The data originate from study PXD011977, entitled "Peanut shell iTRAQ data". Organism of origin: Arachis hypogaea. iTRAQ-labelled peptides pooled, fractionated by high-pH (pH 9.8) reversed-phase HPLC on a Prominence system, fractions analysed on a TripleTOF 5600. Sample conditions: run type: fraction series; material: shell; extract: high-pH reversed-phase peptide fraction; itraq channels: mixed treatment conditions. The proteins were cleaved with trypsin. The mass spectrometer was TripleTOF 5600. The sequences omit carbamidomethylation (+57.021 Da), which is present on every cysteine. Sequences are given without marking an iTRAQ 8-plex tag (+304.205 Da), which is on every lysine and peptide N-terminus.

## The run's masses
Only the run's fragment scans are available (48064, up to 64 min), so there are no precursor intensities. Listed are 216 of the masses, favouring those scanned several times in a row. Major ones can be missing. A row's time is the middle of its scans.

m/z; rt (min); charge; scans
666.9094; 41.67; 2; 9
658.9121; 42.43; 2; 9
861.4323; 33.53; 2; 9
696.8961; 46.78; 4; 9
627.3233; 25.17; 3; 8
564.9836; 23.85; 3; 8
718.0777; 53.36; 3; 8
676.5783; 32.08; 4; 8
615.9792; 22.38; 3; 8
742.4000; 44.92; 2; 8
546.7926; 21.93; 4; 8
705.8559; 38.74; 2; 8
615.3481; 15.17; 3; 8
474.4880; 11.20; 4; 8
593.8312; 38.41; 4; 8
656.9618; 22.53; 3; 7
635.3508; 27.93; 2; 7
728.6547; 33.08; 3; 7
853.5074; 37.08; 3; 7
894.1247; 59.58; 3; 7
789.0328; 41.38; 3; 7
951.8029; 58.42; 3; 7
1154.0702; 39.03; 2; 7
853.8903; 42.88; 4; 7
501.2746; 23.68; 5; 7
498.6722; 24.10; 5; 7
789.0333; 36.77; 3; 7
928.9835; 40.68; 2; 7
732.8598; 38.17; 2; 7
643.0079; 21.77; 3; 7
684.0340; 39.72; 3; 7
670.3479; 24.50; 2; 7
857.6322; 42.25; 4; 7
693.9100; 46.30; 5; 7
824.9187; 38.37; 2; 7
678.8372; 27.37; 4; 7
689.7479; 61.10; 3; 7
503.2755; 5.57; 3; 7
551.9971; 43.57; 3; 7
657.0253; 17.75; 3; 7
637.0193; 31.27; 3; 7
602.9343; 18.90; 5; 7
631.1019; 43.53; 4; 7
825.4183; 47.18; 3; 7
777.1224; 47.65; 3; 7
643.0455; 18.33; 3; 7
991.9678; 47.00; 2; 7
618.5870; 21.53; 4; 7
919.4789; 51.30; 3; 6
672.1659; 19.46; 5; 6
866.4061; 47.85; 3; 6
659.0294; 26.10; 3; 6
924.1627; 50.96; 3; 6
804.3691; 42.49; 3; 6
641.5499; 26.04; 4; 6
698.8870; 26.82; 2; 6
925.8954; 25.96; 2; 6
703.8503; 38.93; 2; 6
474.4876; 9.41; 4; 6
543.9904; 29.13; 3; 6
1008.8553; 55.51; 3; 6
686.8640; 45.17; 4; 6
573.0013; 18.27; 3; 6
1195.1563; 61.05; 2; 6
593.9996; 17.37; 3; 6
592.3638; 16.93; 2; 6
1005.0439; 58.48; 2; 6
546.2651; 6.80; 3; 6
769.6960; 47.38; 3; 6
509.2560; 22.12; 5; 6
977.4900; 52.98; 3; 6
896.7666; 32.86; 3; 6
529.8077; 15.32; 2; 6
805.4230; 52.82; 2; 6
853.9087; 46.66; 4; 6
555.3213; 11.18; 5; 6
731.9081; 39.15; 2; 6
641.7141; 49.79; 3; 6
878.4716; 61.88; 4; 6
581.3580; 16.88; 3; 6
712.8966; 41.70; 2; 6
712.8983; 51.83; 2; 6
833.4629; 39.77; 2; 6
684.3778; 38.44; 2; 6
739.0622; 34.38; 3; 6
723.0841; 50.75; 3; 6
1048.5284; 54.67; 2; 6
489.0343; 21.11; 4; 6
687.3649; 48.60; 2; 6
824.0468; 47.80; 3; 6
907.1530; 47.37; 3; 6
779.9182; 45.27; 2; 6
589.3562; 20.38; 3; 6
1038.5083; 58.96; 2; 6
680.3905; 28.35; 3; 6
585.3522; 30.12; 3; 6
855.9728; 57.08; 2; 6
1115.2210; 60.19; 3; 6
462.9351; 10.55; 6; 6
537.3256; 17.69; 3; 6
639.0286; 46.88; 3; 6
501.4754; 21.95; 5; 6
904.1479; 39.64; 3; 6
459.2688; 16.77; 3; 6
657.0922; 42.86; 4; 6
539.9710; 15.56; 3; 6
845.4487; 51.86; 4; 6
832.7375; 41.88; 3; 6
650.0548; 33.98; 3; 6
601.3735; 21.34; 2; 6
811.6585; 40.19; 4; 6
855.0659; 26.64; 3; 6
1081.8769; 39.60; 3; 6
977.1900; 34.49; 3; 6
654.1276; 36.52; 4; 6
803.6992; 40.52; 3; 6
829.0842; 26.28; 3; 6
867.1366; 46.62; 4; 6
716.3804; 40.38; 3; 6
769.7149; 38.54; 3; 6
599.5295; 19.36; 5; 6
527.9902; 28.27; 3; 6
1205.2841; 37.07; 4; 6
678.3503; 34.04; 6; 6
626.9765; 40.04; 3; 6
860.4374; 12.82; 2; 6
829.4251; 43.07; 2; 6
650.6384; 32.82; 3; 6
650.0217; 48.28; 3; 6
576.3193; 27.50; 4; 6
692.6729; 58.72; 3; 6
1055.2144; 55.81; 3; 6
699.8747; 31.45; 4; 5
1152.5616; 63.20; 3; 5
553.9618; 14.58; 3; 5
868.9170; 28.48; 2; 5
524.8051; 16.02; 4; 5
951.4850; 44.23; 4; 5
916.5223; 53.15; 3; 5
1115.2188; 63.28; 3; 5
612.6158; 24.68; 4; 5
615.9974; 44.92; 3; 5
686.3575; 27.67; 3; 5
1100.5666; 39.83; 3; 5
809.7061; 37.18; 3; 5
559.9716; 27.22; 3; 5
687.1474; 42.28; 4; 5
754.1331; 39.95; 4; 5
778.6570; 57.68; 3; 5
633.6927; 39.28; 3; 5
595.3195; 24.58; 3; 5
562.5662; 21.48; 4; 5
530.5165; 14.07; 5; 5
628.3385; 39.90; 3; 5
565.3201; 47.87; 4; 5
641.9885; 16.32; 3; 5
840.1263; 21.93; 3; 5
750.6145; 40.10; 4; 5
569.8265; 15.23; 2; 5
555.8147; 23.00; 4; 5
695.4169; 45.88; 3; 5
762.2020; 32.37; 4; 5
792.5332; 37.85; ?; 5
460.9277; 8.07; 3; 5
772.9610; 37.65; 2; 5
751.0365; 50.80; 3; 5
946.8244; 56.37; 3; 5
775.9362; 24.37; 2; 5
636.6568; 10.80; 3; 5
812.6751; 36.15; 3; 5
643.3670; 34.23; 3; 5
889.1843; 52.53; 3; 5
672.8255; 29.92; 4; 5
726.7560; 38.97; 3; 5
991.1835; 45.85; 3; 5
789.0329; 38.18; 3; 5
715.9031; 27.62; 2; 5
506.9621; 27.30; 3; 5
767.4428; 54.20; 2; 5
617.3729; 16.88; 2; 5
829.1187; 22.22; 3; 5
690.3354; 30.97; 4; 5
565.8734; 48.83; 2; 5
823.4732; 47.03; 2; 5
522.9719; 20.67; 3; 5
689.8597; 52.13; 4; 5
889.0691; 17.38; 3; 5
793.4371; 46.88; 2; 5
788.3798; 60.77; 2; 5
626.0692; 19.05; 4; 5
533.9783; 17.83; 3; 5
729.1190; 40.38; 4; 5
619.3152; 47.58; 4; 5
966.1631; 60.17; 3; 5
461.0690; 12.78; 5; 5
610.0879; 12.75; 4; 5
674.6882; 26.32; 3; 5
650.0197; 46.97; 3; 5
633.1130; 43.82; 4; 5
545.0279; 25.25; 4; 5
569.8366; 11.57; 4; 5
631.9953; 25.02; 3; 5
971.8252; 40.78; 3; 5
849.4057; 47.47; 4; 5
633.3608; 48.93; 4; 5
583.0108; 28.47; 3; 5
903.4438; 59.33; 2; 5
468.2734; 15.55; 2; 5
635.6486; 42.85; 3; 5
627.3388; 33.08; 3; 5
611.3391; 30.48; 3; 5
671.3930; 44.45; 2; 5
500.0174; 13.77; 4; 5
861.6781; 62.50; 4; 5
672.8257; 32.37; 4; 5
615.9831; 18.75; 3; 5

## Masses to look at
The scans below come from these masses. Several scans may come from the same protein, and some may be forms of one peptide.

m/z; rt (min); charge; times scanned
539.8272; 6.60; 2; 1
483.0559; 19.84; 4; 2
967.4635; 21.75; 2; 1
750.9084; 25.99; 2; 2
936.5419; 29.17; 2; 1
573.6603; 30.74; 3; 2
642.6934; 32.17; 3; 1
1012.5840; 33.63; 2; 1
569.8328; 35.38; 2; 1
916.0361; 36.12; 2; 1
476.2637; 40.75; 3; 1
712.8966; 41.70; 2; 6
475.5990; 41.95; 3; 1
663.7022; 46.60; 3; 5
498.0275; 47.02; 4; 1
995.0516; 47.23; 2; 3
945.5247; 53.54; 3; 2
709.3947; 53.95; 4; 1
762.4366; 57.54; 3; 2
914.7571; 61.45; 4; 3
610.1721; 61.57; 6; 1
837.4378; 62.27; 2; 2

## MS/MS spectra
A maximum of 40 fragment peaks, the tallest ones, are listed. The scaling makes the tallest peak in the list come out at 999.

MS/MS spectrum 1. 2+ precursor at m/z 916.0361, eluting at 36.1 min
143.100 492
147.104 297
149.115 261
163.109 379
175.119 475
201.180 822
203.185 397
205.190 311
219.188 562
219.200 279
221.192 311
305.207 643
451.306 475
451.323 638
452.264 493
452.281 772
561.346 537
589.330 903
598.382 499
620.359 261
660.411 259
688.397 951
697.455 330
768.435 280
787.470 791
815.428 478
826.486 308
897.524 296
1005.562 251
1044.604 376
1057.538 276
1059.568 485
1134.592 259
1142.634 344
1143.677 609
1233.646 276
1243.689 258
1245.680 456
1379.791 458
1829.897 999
Peaks accounted for: y1 (451.323) | y2 (598.382) | y3 (697.455) | y4 (826.486) | y5 (897.524) | y6 (1044.604) | y7 (1143.677) | y9 (1379.791) | b1 (452.281) | b2 (589.330) | b3 (688.397) | b4 (787.470) | b6 (1005.562) | a2 (561.346) | a3 (660.411)
Best match: FHVVFAEVFK (confidence 99%)
Protein: glutathione transferase (Ahy_A02g008021, A0A445EDT6)

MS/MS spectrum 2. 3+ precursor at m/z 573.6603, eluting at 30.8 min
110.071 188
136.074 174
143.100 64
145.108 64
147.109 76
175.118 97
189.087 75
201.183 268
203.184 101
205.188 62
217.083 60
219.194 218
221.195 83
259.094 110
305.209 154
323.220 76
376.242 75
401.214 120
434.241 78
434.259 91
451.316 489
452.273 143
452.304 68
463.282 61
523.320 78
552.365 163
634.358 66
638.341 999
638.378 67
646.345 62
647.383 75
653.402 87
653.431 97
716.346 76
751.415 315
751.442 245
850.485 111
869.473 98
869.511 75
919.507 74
Peaks accounted for: y1 (451.316) | y2 (552.365) | y3 (653.402) | y5 (869.473) | y9++ (634.358) | b1 (452.273) | b2 (523.320) | b3 (638.341) | b4 (751.442) | b5 (850.485) | b6-H2O (919.507) | cleaved tag (305.209)
Best match: FADLVSETTK (confidence 99%)
Protein: BSD domain-containing protein (Ahy_B05g076862, A0A444Z417)

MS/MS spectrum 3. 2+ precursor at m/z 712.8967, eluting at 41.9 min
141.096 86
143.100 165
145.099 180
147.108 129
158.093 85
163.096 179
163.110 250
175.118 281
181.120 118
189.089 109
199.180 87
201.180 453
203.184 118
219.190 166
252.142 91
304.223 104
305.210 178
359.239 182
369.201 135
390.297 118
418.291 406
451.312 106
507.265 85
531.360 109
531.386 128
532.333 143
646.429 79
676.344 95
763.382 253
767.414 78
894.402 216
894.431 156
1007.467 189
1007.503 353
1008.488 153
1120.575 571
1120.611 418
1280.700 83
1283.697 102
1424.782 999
Peaks accounted for: y1 (175.118) | y3 (359.239) | y6 (676.344) | y7 (763.382) | y8 (894.431) | y9 (1007.503) | b1 (418.291) | b2 (531.386) | y1-NH3 (158.093) | a1 (390.297) | precursor (1424.782) | cleaved tag (305.210)
Best match: LLMSMGEALR (confidence 99%)
Protein: Sedoheptulose-1,7-bisphosphatase, chloroplastic (Ahy_A07g032659, A0A445C7I8)

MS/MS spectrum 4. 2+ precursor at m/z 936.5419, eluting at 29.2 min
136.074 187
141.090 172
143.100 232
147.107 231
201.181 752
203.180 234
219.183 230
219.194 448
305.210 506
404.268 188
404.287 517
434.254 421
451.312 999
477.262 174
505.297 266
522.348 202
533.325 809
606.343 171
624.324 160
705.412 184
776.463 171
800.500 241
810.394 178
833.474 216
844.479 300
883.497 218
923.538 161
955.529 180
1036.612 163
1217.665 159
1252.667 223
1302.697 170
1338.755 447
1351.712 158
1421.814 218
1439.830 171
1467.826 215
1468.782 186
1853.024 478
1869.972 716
Peaks accounted for: y1 (451.312) | y4 (800.500) | y9 (1338.755) | y10 (1467.826) | b1 (404.287) | b2 (533.325) | b5 (844.479) | y6-H2O++ (505.297) | b9-NH3 (1302.697)
Best match: VEPDVLNFTTK at M+1 (confidence 55%)
Protein: Subtilisin-like protease SBT1.3 (Ahy_B09g100183, A0A444XX17), if the peptide is right

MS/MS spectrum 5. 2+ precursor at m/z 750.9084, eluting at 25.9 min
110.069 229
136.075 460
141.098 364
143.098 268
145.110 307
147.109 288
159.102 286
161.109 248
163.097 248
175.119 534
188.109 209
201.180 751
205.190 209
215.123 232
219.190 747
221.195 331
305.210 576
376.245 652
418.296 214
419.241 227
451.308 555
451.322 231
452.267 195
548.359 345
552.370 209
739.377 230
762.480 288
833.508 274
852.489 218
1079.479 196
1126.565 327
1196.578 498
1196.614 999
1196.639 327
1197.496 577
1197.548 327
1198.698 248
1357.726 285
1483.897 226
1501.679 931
Peaks accounted for: y1 (175.119) | b1 (376.245) | b5 (762.480) | b6 (833.508)
Best match: ATATLAFMNTR (confidence 90%)
Protein: Subtilisin-like protease SBT1.3 (Ahy_B09g100183, A0A444XX17)

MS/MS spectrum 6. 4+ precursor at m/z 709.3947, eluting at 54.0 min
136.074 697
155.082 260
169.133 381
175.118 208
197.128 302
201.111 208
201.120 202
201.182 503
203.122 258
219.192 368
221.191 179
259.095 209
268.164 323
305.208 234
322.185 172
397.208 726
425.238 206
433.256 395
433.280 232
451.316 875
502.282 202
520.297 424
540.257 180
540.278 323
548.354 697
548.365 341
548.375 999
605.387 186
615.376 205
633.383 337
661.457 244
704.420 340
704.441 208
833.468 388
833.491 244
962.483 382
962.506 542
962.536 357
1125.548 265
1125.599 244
Peaks accounted for: y1 (451.316) | y2 (548.375) | y3 (661.457) | b1 (433.280) | b2 (520.297) | b3 (633.383) | b4 (704.420) | b5 (833.468) | b6 (962.506) | b3-H2O (615.376) | a3 (605.387) | int(PGL) (268.164) | int(PGLE) (397.208) | int(PVLD) (425.238) | immonium Y (136.074)
Best match: QSIAEEYPGLEPVLDDILPK (confidence 90%)
Protein: PUA domain-containing protein (Ahy_A07g034161, A0A445CB39)

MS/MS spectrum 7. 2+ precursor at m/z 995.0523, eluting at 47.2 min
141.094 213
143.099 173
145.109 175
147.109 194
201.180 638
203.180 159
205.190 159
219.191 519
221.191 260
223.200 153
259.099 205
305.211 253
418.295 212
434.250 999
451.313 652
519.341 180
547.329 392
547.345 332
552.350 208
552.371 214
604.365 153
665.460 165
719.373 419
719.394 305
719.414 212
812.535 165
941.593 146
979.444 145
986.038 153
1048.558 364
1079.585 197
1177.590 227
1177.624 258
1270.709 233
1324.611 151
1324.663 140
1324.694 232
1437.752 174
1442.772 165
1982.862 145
Peaks accounted for: y1 (451.313) | y2 (552.371) | y3 (665.460) | y4 (812.535) | y8 (1270.709) | y10 (1442.772) | b1 (434.250) | b2 (547.345) | b3 (604.365) | b4 (719.394) | b7 (1048.558) | b8 (1177.590) | b9 (1324.663) | b10 (1437.752) | a2 (519.341) | precursor-H2O++ (986.038)
Best match: EIGDSLEEFLTK (confidence 99%)
Protein: Sedoheptulose-1,7-bisphosphatase, chloroplastic (Ahy_A07g032659, A0A445C7I8)

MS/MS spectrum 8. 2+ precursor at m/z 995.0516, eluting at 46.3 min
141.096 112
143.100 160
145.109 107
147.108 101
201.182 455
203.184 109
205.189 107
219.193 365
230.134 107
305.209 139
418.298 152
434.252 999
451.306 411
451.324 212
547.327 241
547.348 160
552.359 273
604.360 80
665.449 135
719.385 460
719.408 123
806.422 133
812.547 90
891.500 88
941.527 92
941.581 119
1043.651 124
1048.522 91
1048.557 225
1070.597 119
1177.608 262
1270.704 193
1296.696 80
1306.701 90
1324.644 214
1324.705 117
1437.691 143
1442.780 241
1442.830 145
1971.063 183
Same precursor as scan 7. Shared peaks include scan 7's b7, b8, b9, y1, y2, y3, y8 and y10.
Peaks accounted for: y1 (451.324) | y2 (552.359) | y3 (665.449) | y6 (1070.597) | y8 (1270.704) | y10 (1442.780) | b1 (434.252) | b2 (547.348) | b3 (604.360) | b4 (719.385) | b5 (806.422) | b7 (1048.557) | b8 (1177.608) | b9 (1324.644)
Best match: EIGDSLEEFLTK (confidence 99%)
Protein: Sedoheptulose-1,7-bisphosphatase, chloroplastic (Ahy_A07g032659, A0A445C7I8)

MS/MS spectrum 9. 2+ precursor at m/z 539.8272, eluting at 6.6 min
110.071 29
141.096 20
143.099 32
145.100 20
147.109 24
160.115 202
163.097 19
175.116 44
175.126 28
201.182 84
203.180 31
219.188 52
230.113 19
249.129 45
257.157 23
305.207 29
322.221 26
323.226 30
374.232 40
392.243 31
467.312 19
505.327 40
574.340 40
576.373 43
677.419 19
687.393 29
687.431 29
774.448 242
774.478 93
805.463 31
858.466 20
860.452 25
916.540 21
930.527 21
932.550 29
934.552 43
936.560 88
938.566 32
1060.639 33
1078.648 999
Peaks accounted for: y1 (175.116) | y5 (574.340) | b1 (392.243) | b2 (505.327) | b3 (576.373) | b4 (677.419) | b5 (805.463) | y2-NH3 (257.157) | precursor (1078.648)
Best match: SLATQVR (confidence 80%)
Protein: Glucose-6-phosphate isomerase (Ahy_B10g105390, A0A444X813), if the peptide is right

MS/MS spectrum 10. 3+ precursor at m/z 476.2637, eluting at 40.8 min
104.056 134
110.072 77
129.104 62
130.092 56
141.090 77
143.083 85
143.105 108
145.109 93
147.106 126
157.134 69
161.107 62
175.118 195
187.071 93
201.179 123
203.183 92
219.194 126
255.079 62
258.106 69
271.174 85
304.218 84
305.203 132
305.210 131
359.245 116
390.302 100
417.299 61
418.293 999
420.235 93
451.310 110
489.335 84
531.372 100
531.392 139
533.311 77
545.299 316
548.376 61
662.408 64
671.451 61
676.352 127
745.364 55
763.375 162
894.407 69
Peaks accounted for: y1 (175.118) | y3 (359.245) | y5 (545.299) | y6 (676.352) | y7 (763.375) | y8 (894.407) | b1 (418.293) | b2 (531.372) | b3 (662.408) | y2-NH3 (271.174) | y7-H2O (745.364) | a1 (390.302) | int(GE) (187.071) | int(GEA) (258.106) | cleaved tag (305.210)
Best match: LLMSMGEALR at M+2 (confidence 90%)
Protein: Sedoheptulose-1,7-bisphosphatase, chloroplastic (Ahy_A07g032659, A0A445C7I8)

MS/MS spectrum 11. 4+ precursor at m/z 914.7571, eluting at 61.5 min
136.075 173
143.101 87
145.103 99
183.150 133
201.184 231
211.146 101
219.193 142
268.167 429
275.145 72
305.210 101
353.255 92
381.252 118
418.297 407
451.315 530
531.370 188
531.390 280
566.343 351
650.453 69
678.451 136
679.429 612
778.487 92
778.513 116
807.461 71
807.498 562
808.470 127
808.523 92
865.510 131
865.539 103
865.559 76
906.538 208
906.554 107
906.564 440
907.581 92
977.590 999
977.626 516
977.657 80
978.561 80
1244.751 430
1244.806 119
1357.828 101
Peaks accounted for: y1 (451.315) | y2 (566.343) | y3 (679.429) | y4 (778.487) | y5 (865.539) | b1 (418.297) | b2 (531.390) | b3 (678.451) | b4 (807.498) | b5 (906.564) | b6 (977.590) | b9 (1244.751) | b10 (1357.828) | a3 (650.453) | int(PL-CO) (183.150) | int(PL) (211.146) | int(VAP) (268.167) | int(VAPL) (381.252) | immonium Y (136.075)
Best match: LLFEVAPLGLLIENAGGYSTDGQQSVLDK (confidence 90%)
Protein: Sedoheptulose-1,7-bisphosphatase, chloroplastic (Ahy_A07g032659, A0A445C7I8)

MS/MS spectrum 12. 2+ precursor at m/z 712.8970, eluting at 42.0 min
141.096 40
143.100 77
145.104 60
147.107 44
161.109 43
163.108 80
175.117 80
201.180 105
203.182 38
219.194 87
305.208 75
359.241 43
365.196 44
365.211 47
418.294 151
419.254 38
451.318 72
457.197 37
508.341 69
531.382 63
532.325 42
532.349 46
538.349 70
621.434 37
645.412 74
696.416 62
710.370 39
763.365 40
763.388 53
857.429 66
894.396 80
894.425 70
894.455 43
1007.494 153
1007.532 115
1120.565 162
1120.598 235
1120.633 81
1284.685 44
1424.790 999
The same precursor as scan 3 and at about the same time. Shared peaks include scan 3's b1, b2, y1, y3, y7, y8 and y9.
Peaks accounted for: y1 (175.117) | y3 (359.241) | y7 (763.388) | y8 (894.425) | y9 (1007.494) | b1 (418.294) | b2 (531.382) | precursor (1424.790)
Best match: LLMSMGEALR (confidence 98%)
Protein: Sedoheptulose-1,7-bisphosphatase, chloroplastic (Ahy_A07g032659, A0A445C7I8)

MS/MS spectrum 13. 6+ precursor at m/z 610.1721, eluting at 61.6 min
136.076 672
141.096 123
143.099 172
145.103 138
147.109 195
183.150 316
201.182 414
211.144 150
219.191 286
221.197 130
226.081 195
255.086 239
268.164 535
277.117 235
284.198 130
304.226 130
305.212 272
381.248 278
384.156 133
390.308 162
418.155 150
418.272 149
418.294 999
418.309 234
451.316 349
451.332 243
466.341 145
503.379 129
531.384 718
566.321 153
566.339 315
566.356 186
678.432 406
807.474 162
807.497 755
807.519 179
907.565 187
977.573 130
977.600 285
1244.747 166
Same neutral mass as scan 11, at another charge and at about the same time. Shared peaks include that scan's b1, b2, b4, b6, b9, y1 and y2.
Peaks accounted for: y1 (451.316) | y2 (566.339) | b1 (418.294) | b2 (531.384) | b4 (807.497) | b6 (977.600) | b9 (1244.747) | a1 (390.308) | a2 (503.379) | int(PL-CO) (183.150) | int(PL) (211.144) | int(VAP) (268.164) | int(FE) (277.117) | int(LGL) (284.198) | int(VAPL) (381.248) | immonium Y (136.076) | cleaved tag (305.212)
Best match: LLFEVAPLGLLIENAGGYSTDGQQSVLDK (confidence 90%)
Protein: Sedoheptulose-1,7-bisphosphatase, chloroplastic (Ahy_A07g032659, A0A445C7I8)

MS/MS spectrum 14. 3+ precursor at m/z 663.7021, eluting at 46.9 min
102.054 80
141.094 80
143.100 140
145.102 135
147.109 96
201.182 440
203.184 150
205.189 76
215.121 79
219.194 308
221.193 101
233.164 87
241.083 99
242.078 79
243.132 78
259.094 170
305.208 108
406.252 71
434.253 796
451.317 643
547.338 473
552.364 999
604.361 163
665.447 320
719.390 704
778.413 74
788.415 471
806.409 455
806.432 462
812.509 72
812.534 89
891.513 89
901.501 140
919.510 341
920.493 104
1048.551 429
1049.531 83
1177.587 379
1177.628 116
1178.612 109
The same neutral mass as scan 8, at another charge. Recurring here: scan 8's b3, b4, b5, b7, b8, y1, y2 and y3.
Peaks accounted for: y1 (451.317) | y2 (552.364) | y3 (665.447) | y4 (812.509) | b1 (434.253) | b2 (547.338) | b3 (604.361) | b4 (719.390) | b5 (806.409) | b6 (919.510) | b7 (1048.551) | b8 (1177.587) | b5-H2O (788.415) | b6-H2O (901.501) | a1 (406.252) | int(EE-H2O) (241.083) | int(LE) (243.132) | int(EE) (259.094) | immonium E (102.054)
Best match: EIGDSLEEFLTK (confidence 99%)
Protein: Sedoheptulose-1,7-bisphosphatase, chloroplastic (Ahy_A07g032659, A0A445C7I8)

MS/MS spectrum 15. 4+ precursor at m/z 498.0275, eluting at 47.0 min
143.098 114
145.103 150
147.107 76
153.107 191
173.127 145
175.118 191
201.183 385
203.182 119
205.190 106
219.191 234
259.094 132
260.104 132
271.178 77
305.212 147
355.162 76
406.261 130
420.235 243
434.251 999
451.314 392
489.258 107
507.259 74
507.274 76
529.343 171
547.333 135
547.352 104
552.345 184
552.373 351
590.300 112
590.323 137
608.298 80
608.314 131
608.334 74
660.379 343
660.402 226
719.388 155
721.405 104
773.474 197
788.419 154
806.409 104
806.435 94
The same neutral mass as scan 14, in a different charge state and at about the same time. The peaks in common include scan 14's b1, b2, b4, b5 and y1.
Peaks accounted for: y1 (451.314) | b1 (434.251) | b2 (547.333) | b4 (719.388) | b5 (806.409) | a1 (406.261) | cleaved tag (305.212)
Best match: EIGDSLEEFLTK (confidence 99%)
Protein: Sedoheptulose-1,7-bisphosphatase, chloroplastic (Ahy_A07g032659, A0A445C7I8)

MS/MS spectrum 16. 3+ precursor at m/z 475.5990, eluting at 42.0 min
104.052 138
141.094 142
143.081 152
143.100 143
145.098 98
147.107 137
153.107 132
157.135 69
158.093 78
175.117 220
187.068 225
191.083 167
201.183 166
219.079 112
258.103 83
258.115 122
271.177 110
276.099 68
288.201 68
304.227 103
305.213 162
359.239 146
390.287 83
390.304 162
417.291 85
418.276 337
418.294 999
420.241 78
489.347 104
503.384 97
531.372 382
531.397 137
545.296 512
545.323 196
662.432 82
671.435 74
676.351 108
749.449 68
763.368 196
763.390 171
The same neutral mass as scan 3, in a different charge state and at about the same time. Shared peaks include that scan's b1, y1, y3, y6 and y7.
Peaks accounted for: y1 (175.117) | y2 (288.201) | y3 (359.239) | y5 (545.296) | y6 (676.351) | y7 (763.368) | b1 (418.294) | b2 (531.372) | b3 (662.432) | b4 (749.449) | y1-NH3 (158.093) | y2-NH3 (271.177) | a1 (390.304) | a2 (503.384) | int(GE) (187.068) | int(MS-CO) (191.083) | int(MS) (219.079) | int(SMG) (276.099) | immonium M (104.052) | cleaved tag (305.213)
Best match: LLMSMGEALR (confidence 99%)
Protein: Sedoheptulose-1,7-bisphosphatase, chloroplastic (Ahy_A07g032659, A0A445C7I8)

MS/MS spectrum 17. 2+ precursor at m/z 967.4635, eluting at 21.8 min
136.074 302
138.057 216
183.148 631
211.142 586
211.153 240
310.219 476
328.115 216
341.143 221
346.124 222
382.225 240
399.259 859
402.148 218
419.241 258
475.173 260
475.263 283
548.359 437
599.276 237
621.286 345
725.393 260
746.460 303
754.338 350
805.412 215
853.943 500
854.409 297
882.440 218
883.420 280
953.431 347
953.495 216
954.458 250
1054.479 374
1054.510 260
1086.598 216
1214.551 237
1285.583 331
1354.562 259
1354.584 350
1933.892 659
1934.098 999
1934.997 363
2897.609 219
Peaks accounted for: y4 (399.259) | b5 (882.440) | b6 (953.431) | b7 (1054.510) | b8 (1214.551) | b9 (1285.583) | b10-H2O (1354.584) | immonium Y (136.074)
Best match: NM(+15.99)CGVATCASYPIVA (confidence 90%)
Protein: Thiol protease aleurain-like (Ahy_A03g013804, A0A445DW87)

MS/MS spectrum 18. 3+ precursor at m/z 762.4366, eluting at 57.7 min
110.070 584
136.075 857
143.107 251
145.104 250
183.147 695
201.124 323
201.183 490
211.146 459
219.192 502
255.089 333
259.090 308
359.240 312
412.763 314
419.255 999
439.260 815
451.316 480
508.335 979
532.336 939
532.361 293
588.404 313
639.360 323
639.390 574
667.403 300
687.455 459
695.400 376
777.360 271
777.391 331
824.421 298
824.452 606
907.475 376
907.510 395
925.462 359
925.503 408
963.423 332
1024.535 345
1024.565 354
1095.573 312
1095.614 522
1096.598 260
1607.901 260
Peaks accounted for: y1 (451.316) | y2 (508.335) | y3 (639.390) | b1 (419.255) | b2 (532.336) | b3 (695.400) | b4 (824.452) | b5 (925.503) | b6 (1024.565) | b7 (1095.614) | b5-H2O (907.475) | a3 (667.403) | int(PL-CO) (183.147) | int(TV) (201.124) | int(PL) (211.146) | immonium Y (136.075)
Best match: NLYETVAPLLDIMGK (confidence 99%)
Protein: Glyoxylate/succinic semialdehyde reductase (Ahy_A08g038966, A0A445BUV7)

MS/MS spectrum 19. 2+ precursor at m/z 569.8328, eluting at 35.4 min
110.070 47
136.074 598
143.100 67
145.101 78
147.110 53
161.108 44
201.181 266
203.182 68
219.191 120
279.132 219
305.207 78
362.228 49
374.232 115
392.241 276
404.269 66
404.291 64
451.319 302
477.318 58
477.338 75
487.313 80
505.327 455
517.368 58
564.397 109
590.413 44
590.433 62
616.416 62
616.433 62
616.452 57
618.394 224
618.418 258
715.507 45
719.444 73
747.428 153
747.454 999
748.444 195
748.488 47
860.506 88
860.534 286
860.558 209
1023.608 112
Peaks accounted for: y2 (279.132) | y6 (747.428) | b1 (392.241) | b2 (505.327) | b3 (618.418) | b4 (747.454) | b5 (860.534) | b6 (1023.608) | b2-H2O (487.313) | a2 (477.338) | a3 (590.413) | immonium Y (136.074)
Best match: SLIEIYP (confidence 90%) / SIIEIYP (confidence 10%)
The sequence fits with Ile and with Leu.
Protein: isoflavone 7-O-methyltransferase (Ahy_B07g087196, A0A444YBG4)

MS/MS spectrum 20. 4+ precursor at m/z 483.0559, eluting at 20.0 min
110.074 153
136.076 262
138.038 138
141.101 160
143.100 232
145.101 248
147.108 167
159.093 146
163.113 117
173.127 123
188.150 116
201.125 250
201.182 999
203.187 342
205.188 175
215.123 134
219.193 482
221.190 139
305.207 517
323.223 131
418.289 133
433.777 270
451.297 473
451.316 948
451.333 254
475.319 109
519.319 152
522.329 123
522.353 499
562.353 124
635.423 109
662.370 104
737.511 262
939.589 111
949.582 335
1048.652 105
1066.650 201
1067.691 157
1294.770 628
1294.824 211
Peaks accounted for: y1 (451.316) | y2 (522.353) | y3 (635.423) | b1 (737.511) | b2++ (433.777) | b4 (1066.650) | b6 (1294.770) | b3-H2O (949.582) | b4-H2O (1048.652) | a3 (939.589)
Best match: KETVLDLAK (confidence 99%)
Protein: Sm domain-containing protein (Ahy_B03g061802, A0A444ZS23)

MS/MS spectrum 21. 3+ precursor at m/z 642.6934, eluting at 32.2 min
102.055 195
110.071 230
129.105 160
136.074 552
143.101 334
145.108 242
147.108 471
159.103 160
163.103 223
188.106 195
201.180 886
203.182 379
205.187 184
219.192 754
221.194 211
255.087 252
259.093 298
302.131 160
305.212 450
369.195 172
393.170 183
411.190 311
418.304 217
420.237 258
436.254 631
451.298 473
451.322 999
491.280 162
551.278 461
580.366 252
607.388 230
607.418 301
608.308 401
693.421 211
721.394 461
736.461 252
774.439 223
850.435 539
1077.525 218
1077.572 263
Peaks accounted for: y1 (451.322) | y3 (607.418) | y4 (736.461) | b1 (436.254) | b2 (551.278) | b3 (608.308) | b4 (721.394) | b5 (850.435) | b7 (1077.572) | immonium E (102.055)
Best match: MN(+0.98)GIELNLEGVK (confidence 99%)
Protein: Protein kinase domain-containing protein (Ahy_A06g030850, A0A445CXJ9)

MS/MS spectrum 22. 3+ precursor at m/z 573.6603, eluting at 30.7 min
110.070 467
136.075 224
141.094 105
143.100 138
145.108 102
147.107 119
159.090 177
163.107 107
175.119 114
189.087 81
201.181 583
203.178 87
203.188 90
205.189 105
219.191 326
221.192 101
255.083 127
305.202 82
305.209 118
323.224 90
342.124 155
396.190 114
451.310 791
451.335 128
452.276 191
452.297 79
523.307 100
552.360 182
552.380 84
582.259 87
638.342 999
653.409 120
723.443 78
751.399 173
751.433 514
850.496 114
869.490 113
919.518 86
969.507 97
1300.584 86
The same precursor as scan 2 and at about the same time. The peaks in common include that scan's b2, b3, b4, b5, y1, y2, y3 and y5.
Peaks accounted for: y1 (451.310) | y2 (552.360) | y3 (653.409) | y5 (869.490) | b1 (452.276) | b2 (523.307) | b3 (638.342) | b4 (751.433) | b5 (850.496) | b6-H2O (919.518) | cleaved tag (305.209)
Best match: FADLVSETTK (confidence 99%)
Protein: BSD domain-containing protein (Ahy_B05g076862, A0A444Z417)

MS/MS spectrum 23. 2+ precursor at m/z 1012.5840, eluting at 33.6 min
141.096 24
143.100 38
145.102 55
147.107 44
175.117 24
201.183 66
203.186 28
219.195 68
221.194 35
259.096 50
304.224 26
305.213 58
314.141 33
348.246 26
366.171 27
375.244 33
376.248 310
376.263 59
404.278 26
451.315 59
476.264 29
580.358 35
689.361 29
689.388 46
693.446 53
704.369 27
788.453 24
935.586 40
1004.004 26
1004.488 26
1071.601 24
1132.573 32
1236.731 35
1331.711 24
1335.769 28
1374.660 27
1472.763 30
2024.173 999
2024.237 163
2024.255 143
Peaks accounted for: y1 (451.315) | y2 (580.358) | y3 (693.446) | y5 (935.586) | y8 (1236.731) | b1 (376.248) | b4 (689.388) | b5 (788.453) | b10 (1331.711) | b8-H2O (1071.601) | precursor (2024.173) | cleaved tag (305.213)
Best match: APTDVSTILELEK (confidence 99%)
Protein: Protein odr-4 homolog (Ahy_A07g036685, A0A445CGQ3)

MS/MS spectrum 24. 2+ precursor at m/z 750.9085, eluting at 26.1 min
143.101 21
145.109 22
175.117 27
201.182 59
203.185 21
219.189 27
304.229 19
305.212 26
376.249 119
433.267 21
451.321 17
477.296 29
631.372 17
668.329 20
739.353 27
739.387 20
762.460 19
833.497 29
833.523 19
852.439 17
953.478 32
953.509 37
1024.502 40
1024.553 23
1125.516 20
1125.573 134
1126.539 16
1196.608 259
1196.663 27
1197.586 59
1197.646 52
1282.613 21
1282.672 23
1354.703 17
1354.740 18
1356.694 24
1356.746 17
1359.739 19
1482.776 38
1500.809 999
The same precursor as scan 5 and at about the same time. Shared peaks include that scan's b1, b6 and y1.
Peaks accounted for: y1 (175.117) | y5 (668.329) | y6 (739.353) | y7 (852.439) | y8 (953.478) | y10 (1125.573) | b1 (376.249) | b2 (477.296) | b5 (762.460) | b6 (833.497) | b4-H2O (631.372) | precursor (1500.809) | cleaved tag (305.212)
Best match: ATATLAFMNTR (confidence 99%)
Protein: Subtilisin-like protease SBT1.3 (Ahy_B09g100183, A0A444XX17)

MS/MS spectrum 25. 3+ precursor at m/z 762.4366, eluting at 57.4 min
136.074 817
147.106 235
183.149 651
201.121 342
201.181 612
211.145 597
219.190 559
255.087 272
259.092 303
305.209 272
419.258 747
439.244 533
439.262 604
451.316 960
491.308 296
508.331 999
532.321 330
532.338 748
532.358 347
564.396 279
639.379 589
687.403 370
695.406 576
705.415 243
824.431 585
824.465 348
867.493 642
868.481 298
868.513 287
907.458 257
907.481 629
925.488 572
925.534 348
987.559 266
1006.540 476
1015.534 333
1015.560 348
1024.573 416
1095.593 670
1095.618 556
The same precursor as scan 18 and at about the same time. Recurring here: scan 18's b2, b3, b5, b6, b7, y1, y2 and y3.
Peaks accounted for: y1 (451.316) | y2 (508.331) | y3 (639.379) | y5 (867.493) | b1 (419.258) | b2 (532.338) | b3 (695.406) | b4 (824.431) | b5 (925.488) | b6 (1024.573) | b7 (1095.593) | y2-NH3 (491.308) | y13-H2O++ (868.481) | y14-NH3++ (925.534) | b5-H2O (907.481) | b6-H2O (1006.540) | int(PL-CO) (183.149) | int(TV) (201.121) | int(PL) (211.145) | immonium Y (136.074) | cleaved tag (305.209)
Best match: NLYETVAPLLDIMGK (confidence 99%)
Protein: Glyoxylate/succinic semialdehyde reductase (Ahy_A08g038966, A0A445BUV7)

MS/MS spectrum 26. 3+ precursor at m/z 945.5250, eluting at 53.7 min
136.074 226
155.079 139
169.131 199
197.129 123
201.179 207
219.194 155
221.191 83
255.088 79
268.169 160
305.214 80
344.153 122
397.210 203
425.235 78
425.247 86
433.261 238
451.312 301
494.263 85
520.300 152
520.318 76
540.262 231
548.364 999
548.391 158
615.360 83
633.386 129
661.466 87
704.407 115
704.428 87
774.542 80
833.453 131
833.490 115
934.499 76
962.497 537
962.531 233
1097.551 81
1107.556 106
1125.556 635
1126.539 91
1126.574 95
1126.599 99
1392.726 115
The same neutral mass as scan 6, at another charge and at about the same time. Recurring here: scan 6's b2, b3, b4, b5, b6, y1, y2 and y3.
Peaks accounted for: y1 (451.312) | y2 (548.364) | y3 (661.466) | y4 (774.542) | b1 (433.261) | b2 (520.300) | b3 (633.386) | b4 (704.428) | b5 (833.453) | b6 (962.497) | b7 (1125.556) | b10 (1392.726) | b3-H2O (615.360) | b7-H2O (1107.556) | int(PG) (155.079) | int(PV-CO) (169.131) | int(PV) (197.129) | int(PVLD) (425.235) | int(PVLDD) (540.262) | immonium Y (136.074)
Best match: QSIAEEYPGLEPVLDDILPK (confidence 99%)
Protein: PUA domain-containing protein (Ahy_A07g034161, A0A445CB39)

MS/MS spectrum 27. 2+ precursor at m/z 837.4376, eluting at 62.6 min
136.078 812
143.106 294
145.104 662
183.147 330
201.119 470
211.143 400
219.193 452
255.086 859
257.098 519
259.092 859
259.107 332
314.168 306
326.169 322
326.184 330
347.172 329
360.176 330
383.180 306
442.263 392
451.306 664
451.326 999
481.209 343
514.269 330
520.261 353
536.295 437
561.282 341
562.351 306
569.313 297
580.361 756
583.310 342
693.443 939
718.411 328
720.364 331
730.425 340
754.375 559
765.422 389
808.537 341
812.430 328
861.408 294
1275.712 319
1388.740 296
Peaks accounted for: no ion series assigned
Best match: unassigned

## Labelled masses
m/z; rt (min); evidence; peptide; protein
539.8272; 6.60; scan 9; SLATQVR (uncertain); Glucose-6-phosphate isomerase (A0A444X813), if the peptide is right
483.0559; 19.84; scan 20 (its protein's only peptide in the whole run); KETVLDLAK; Sm domain-containing protein (A0A444ZS23) (rests on one peptide)
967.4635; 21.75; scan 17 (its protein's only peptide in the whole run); NM(+15.99)CGVATCASYPIVA; Thiol protease aleurain-like (A0A445DW87) (rests on one peptide)
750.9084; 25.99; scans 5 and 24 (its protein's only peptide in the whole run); ATATLAFMNTR; Subtilisin-like protease SBT1.3 (A0A444XX17) (rests on one peptide)
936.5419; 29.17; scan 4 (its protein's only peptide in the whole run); VEPDVLNFTTK at M+1 (uncertain); Subtilisin-like protease SBT1.3 (A0A444XX17), if the peptide is right (rests on one peptide)
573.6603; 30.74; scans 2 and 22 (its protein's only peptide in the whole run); FADLVSETTK; BSD domain-containing protein (A0A444Z417) (rests on one peptide)
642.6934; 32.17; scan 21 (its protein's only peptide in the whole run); MN(+0.98)GIELNLEGVK; Protein kinase domain-containing protein (A0A445CXJ9) (rests on one peptide)
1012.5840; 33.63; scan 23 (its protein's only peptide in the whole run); APTDVSTILELEK; Protein odr-4 homolog (A0A445CGQ3) (rests on one peptide)
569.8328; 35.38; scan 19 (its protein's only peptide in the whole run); SLIEIYP; isoflavone 7-O-methyltransferase (A0A444YBG4) (rests on one peptide)
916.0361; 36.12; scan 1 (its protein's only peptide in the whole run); FHVVFAEVFK; glutathione transferase (A0A445EDT6) (rests on one peptide)
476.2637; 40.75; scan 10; LLMSMGEALR at M+2; Sedoheptulose-1,7-bisphosphatase, chloroplastic (A0A445C7I8)
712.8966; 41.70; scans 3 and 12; LLMSMGEALR; Sedoheptulose-1,7-bisphosphatase, chloroplastic (A0A445C7I8)
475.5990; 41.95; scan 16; LLMSMGEALR; Sedoheptulose-1,7-bisphosphatase, chloroplastic (A0A445C7I8)
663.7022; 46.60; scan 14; EIGDSLEEFLTK; Sedoheptulose-1,7-bisphosphatase, chloroplastic (A0A445C7I8)
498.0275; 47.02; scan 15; EIGDSLEEFLTK; Sedoheptulose-1,7-bisphosphatase, chloroplastic (A0A445C7I8)
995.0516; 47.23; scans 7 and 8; EIGDSLEEFLTK; Sedoheptulose-1,7-bisphosphatase, chloroplastic (A0A445C7I8)
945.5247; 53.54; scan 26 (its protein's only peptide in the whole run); QSIAEEYPGLEPVLDDILPK; PUA domain-containing protein (A0A445CB39) (rests on one peptide)
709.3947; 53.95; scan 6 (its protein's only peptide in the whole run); QSIAEEYPGLEPVLDDILPK; PUA domain-containing protein (A0A445CB39) (rests on one peptide)
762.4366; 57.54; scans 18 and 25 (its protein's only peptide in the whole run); NLYETVAPLLDIMGK; Glyoxylate/succinic semialdehyde reductase (A0A445BUV7) (rests on one peptide)
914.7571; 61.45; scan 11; LLFEVAPLGLLIENAGGYSTDGQQSVLDK; Sedoheptulose-1,7-bisphosphatase, chloroplastic (A0A445C7I8)
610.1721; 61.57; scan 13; LLFEVAPLGLLIENAGGYSTDGQQSVLDK; Sedoheptulose-1,7-bisphosphatase, chloroplastic (A0A445C7I8)
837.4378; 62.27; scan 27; unknown; -

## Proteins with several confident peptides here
- Scans 3, 7, 8, 10, 11, 12, 13, 14, 15 and 16: 3 peptides of Sedoheptulose-1,7-bisphosphatase, chloroplastic (Ahy_A07g032659, A0A445C7I8). These scans cover residues 141-152, 162-171 and 390-418 of its 460 residues.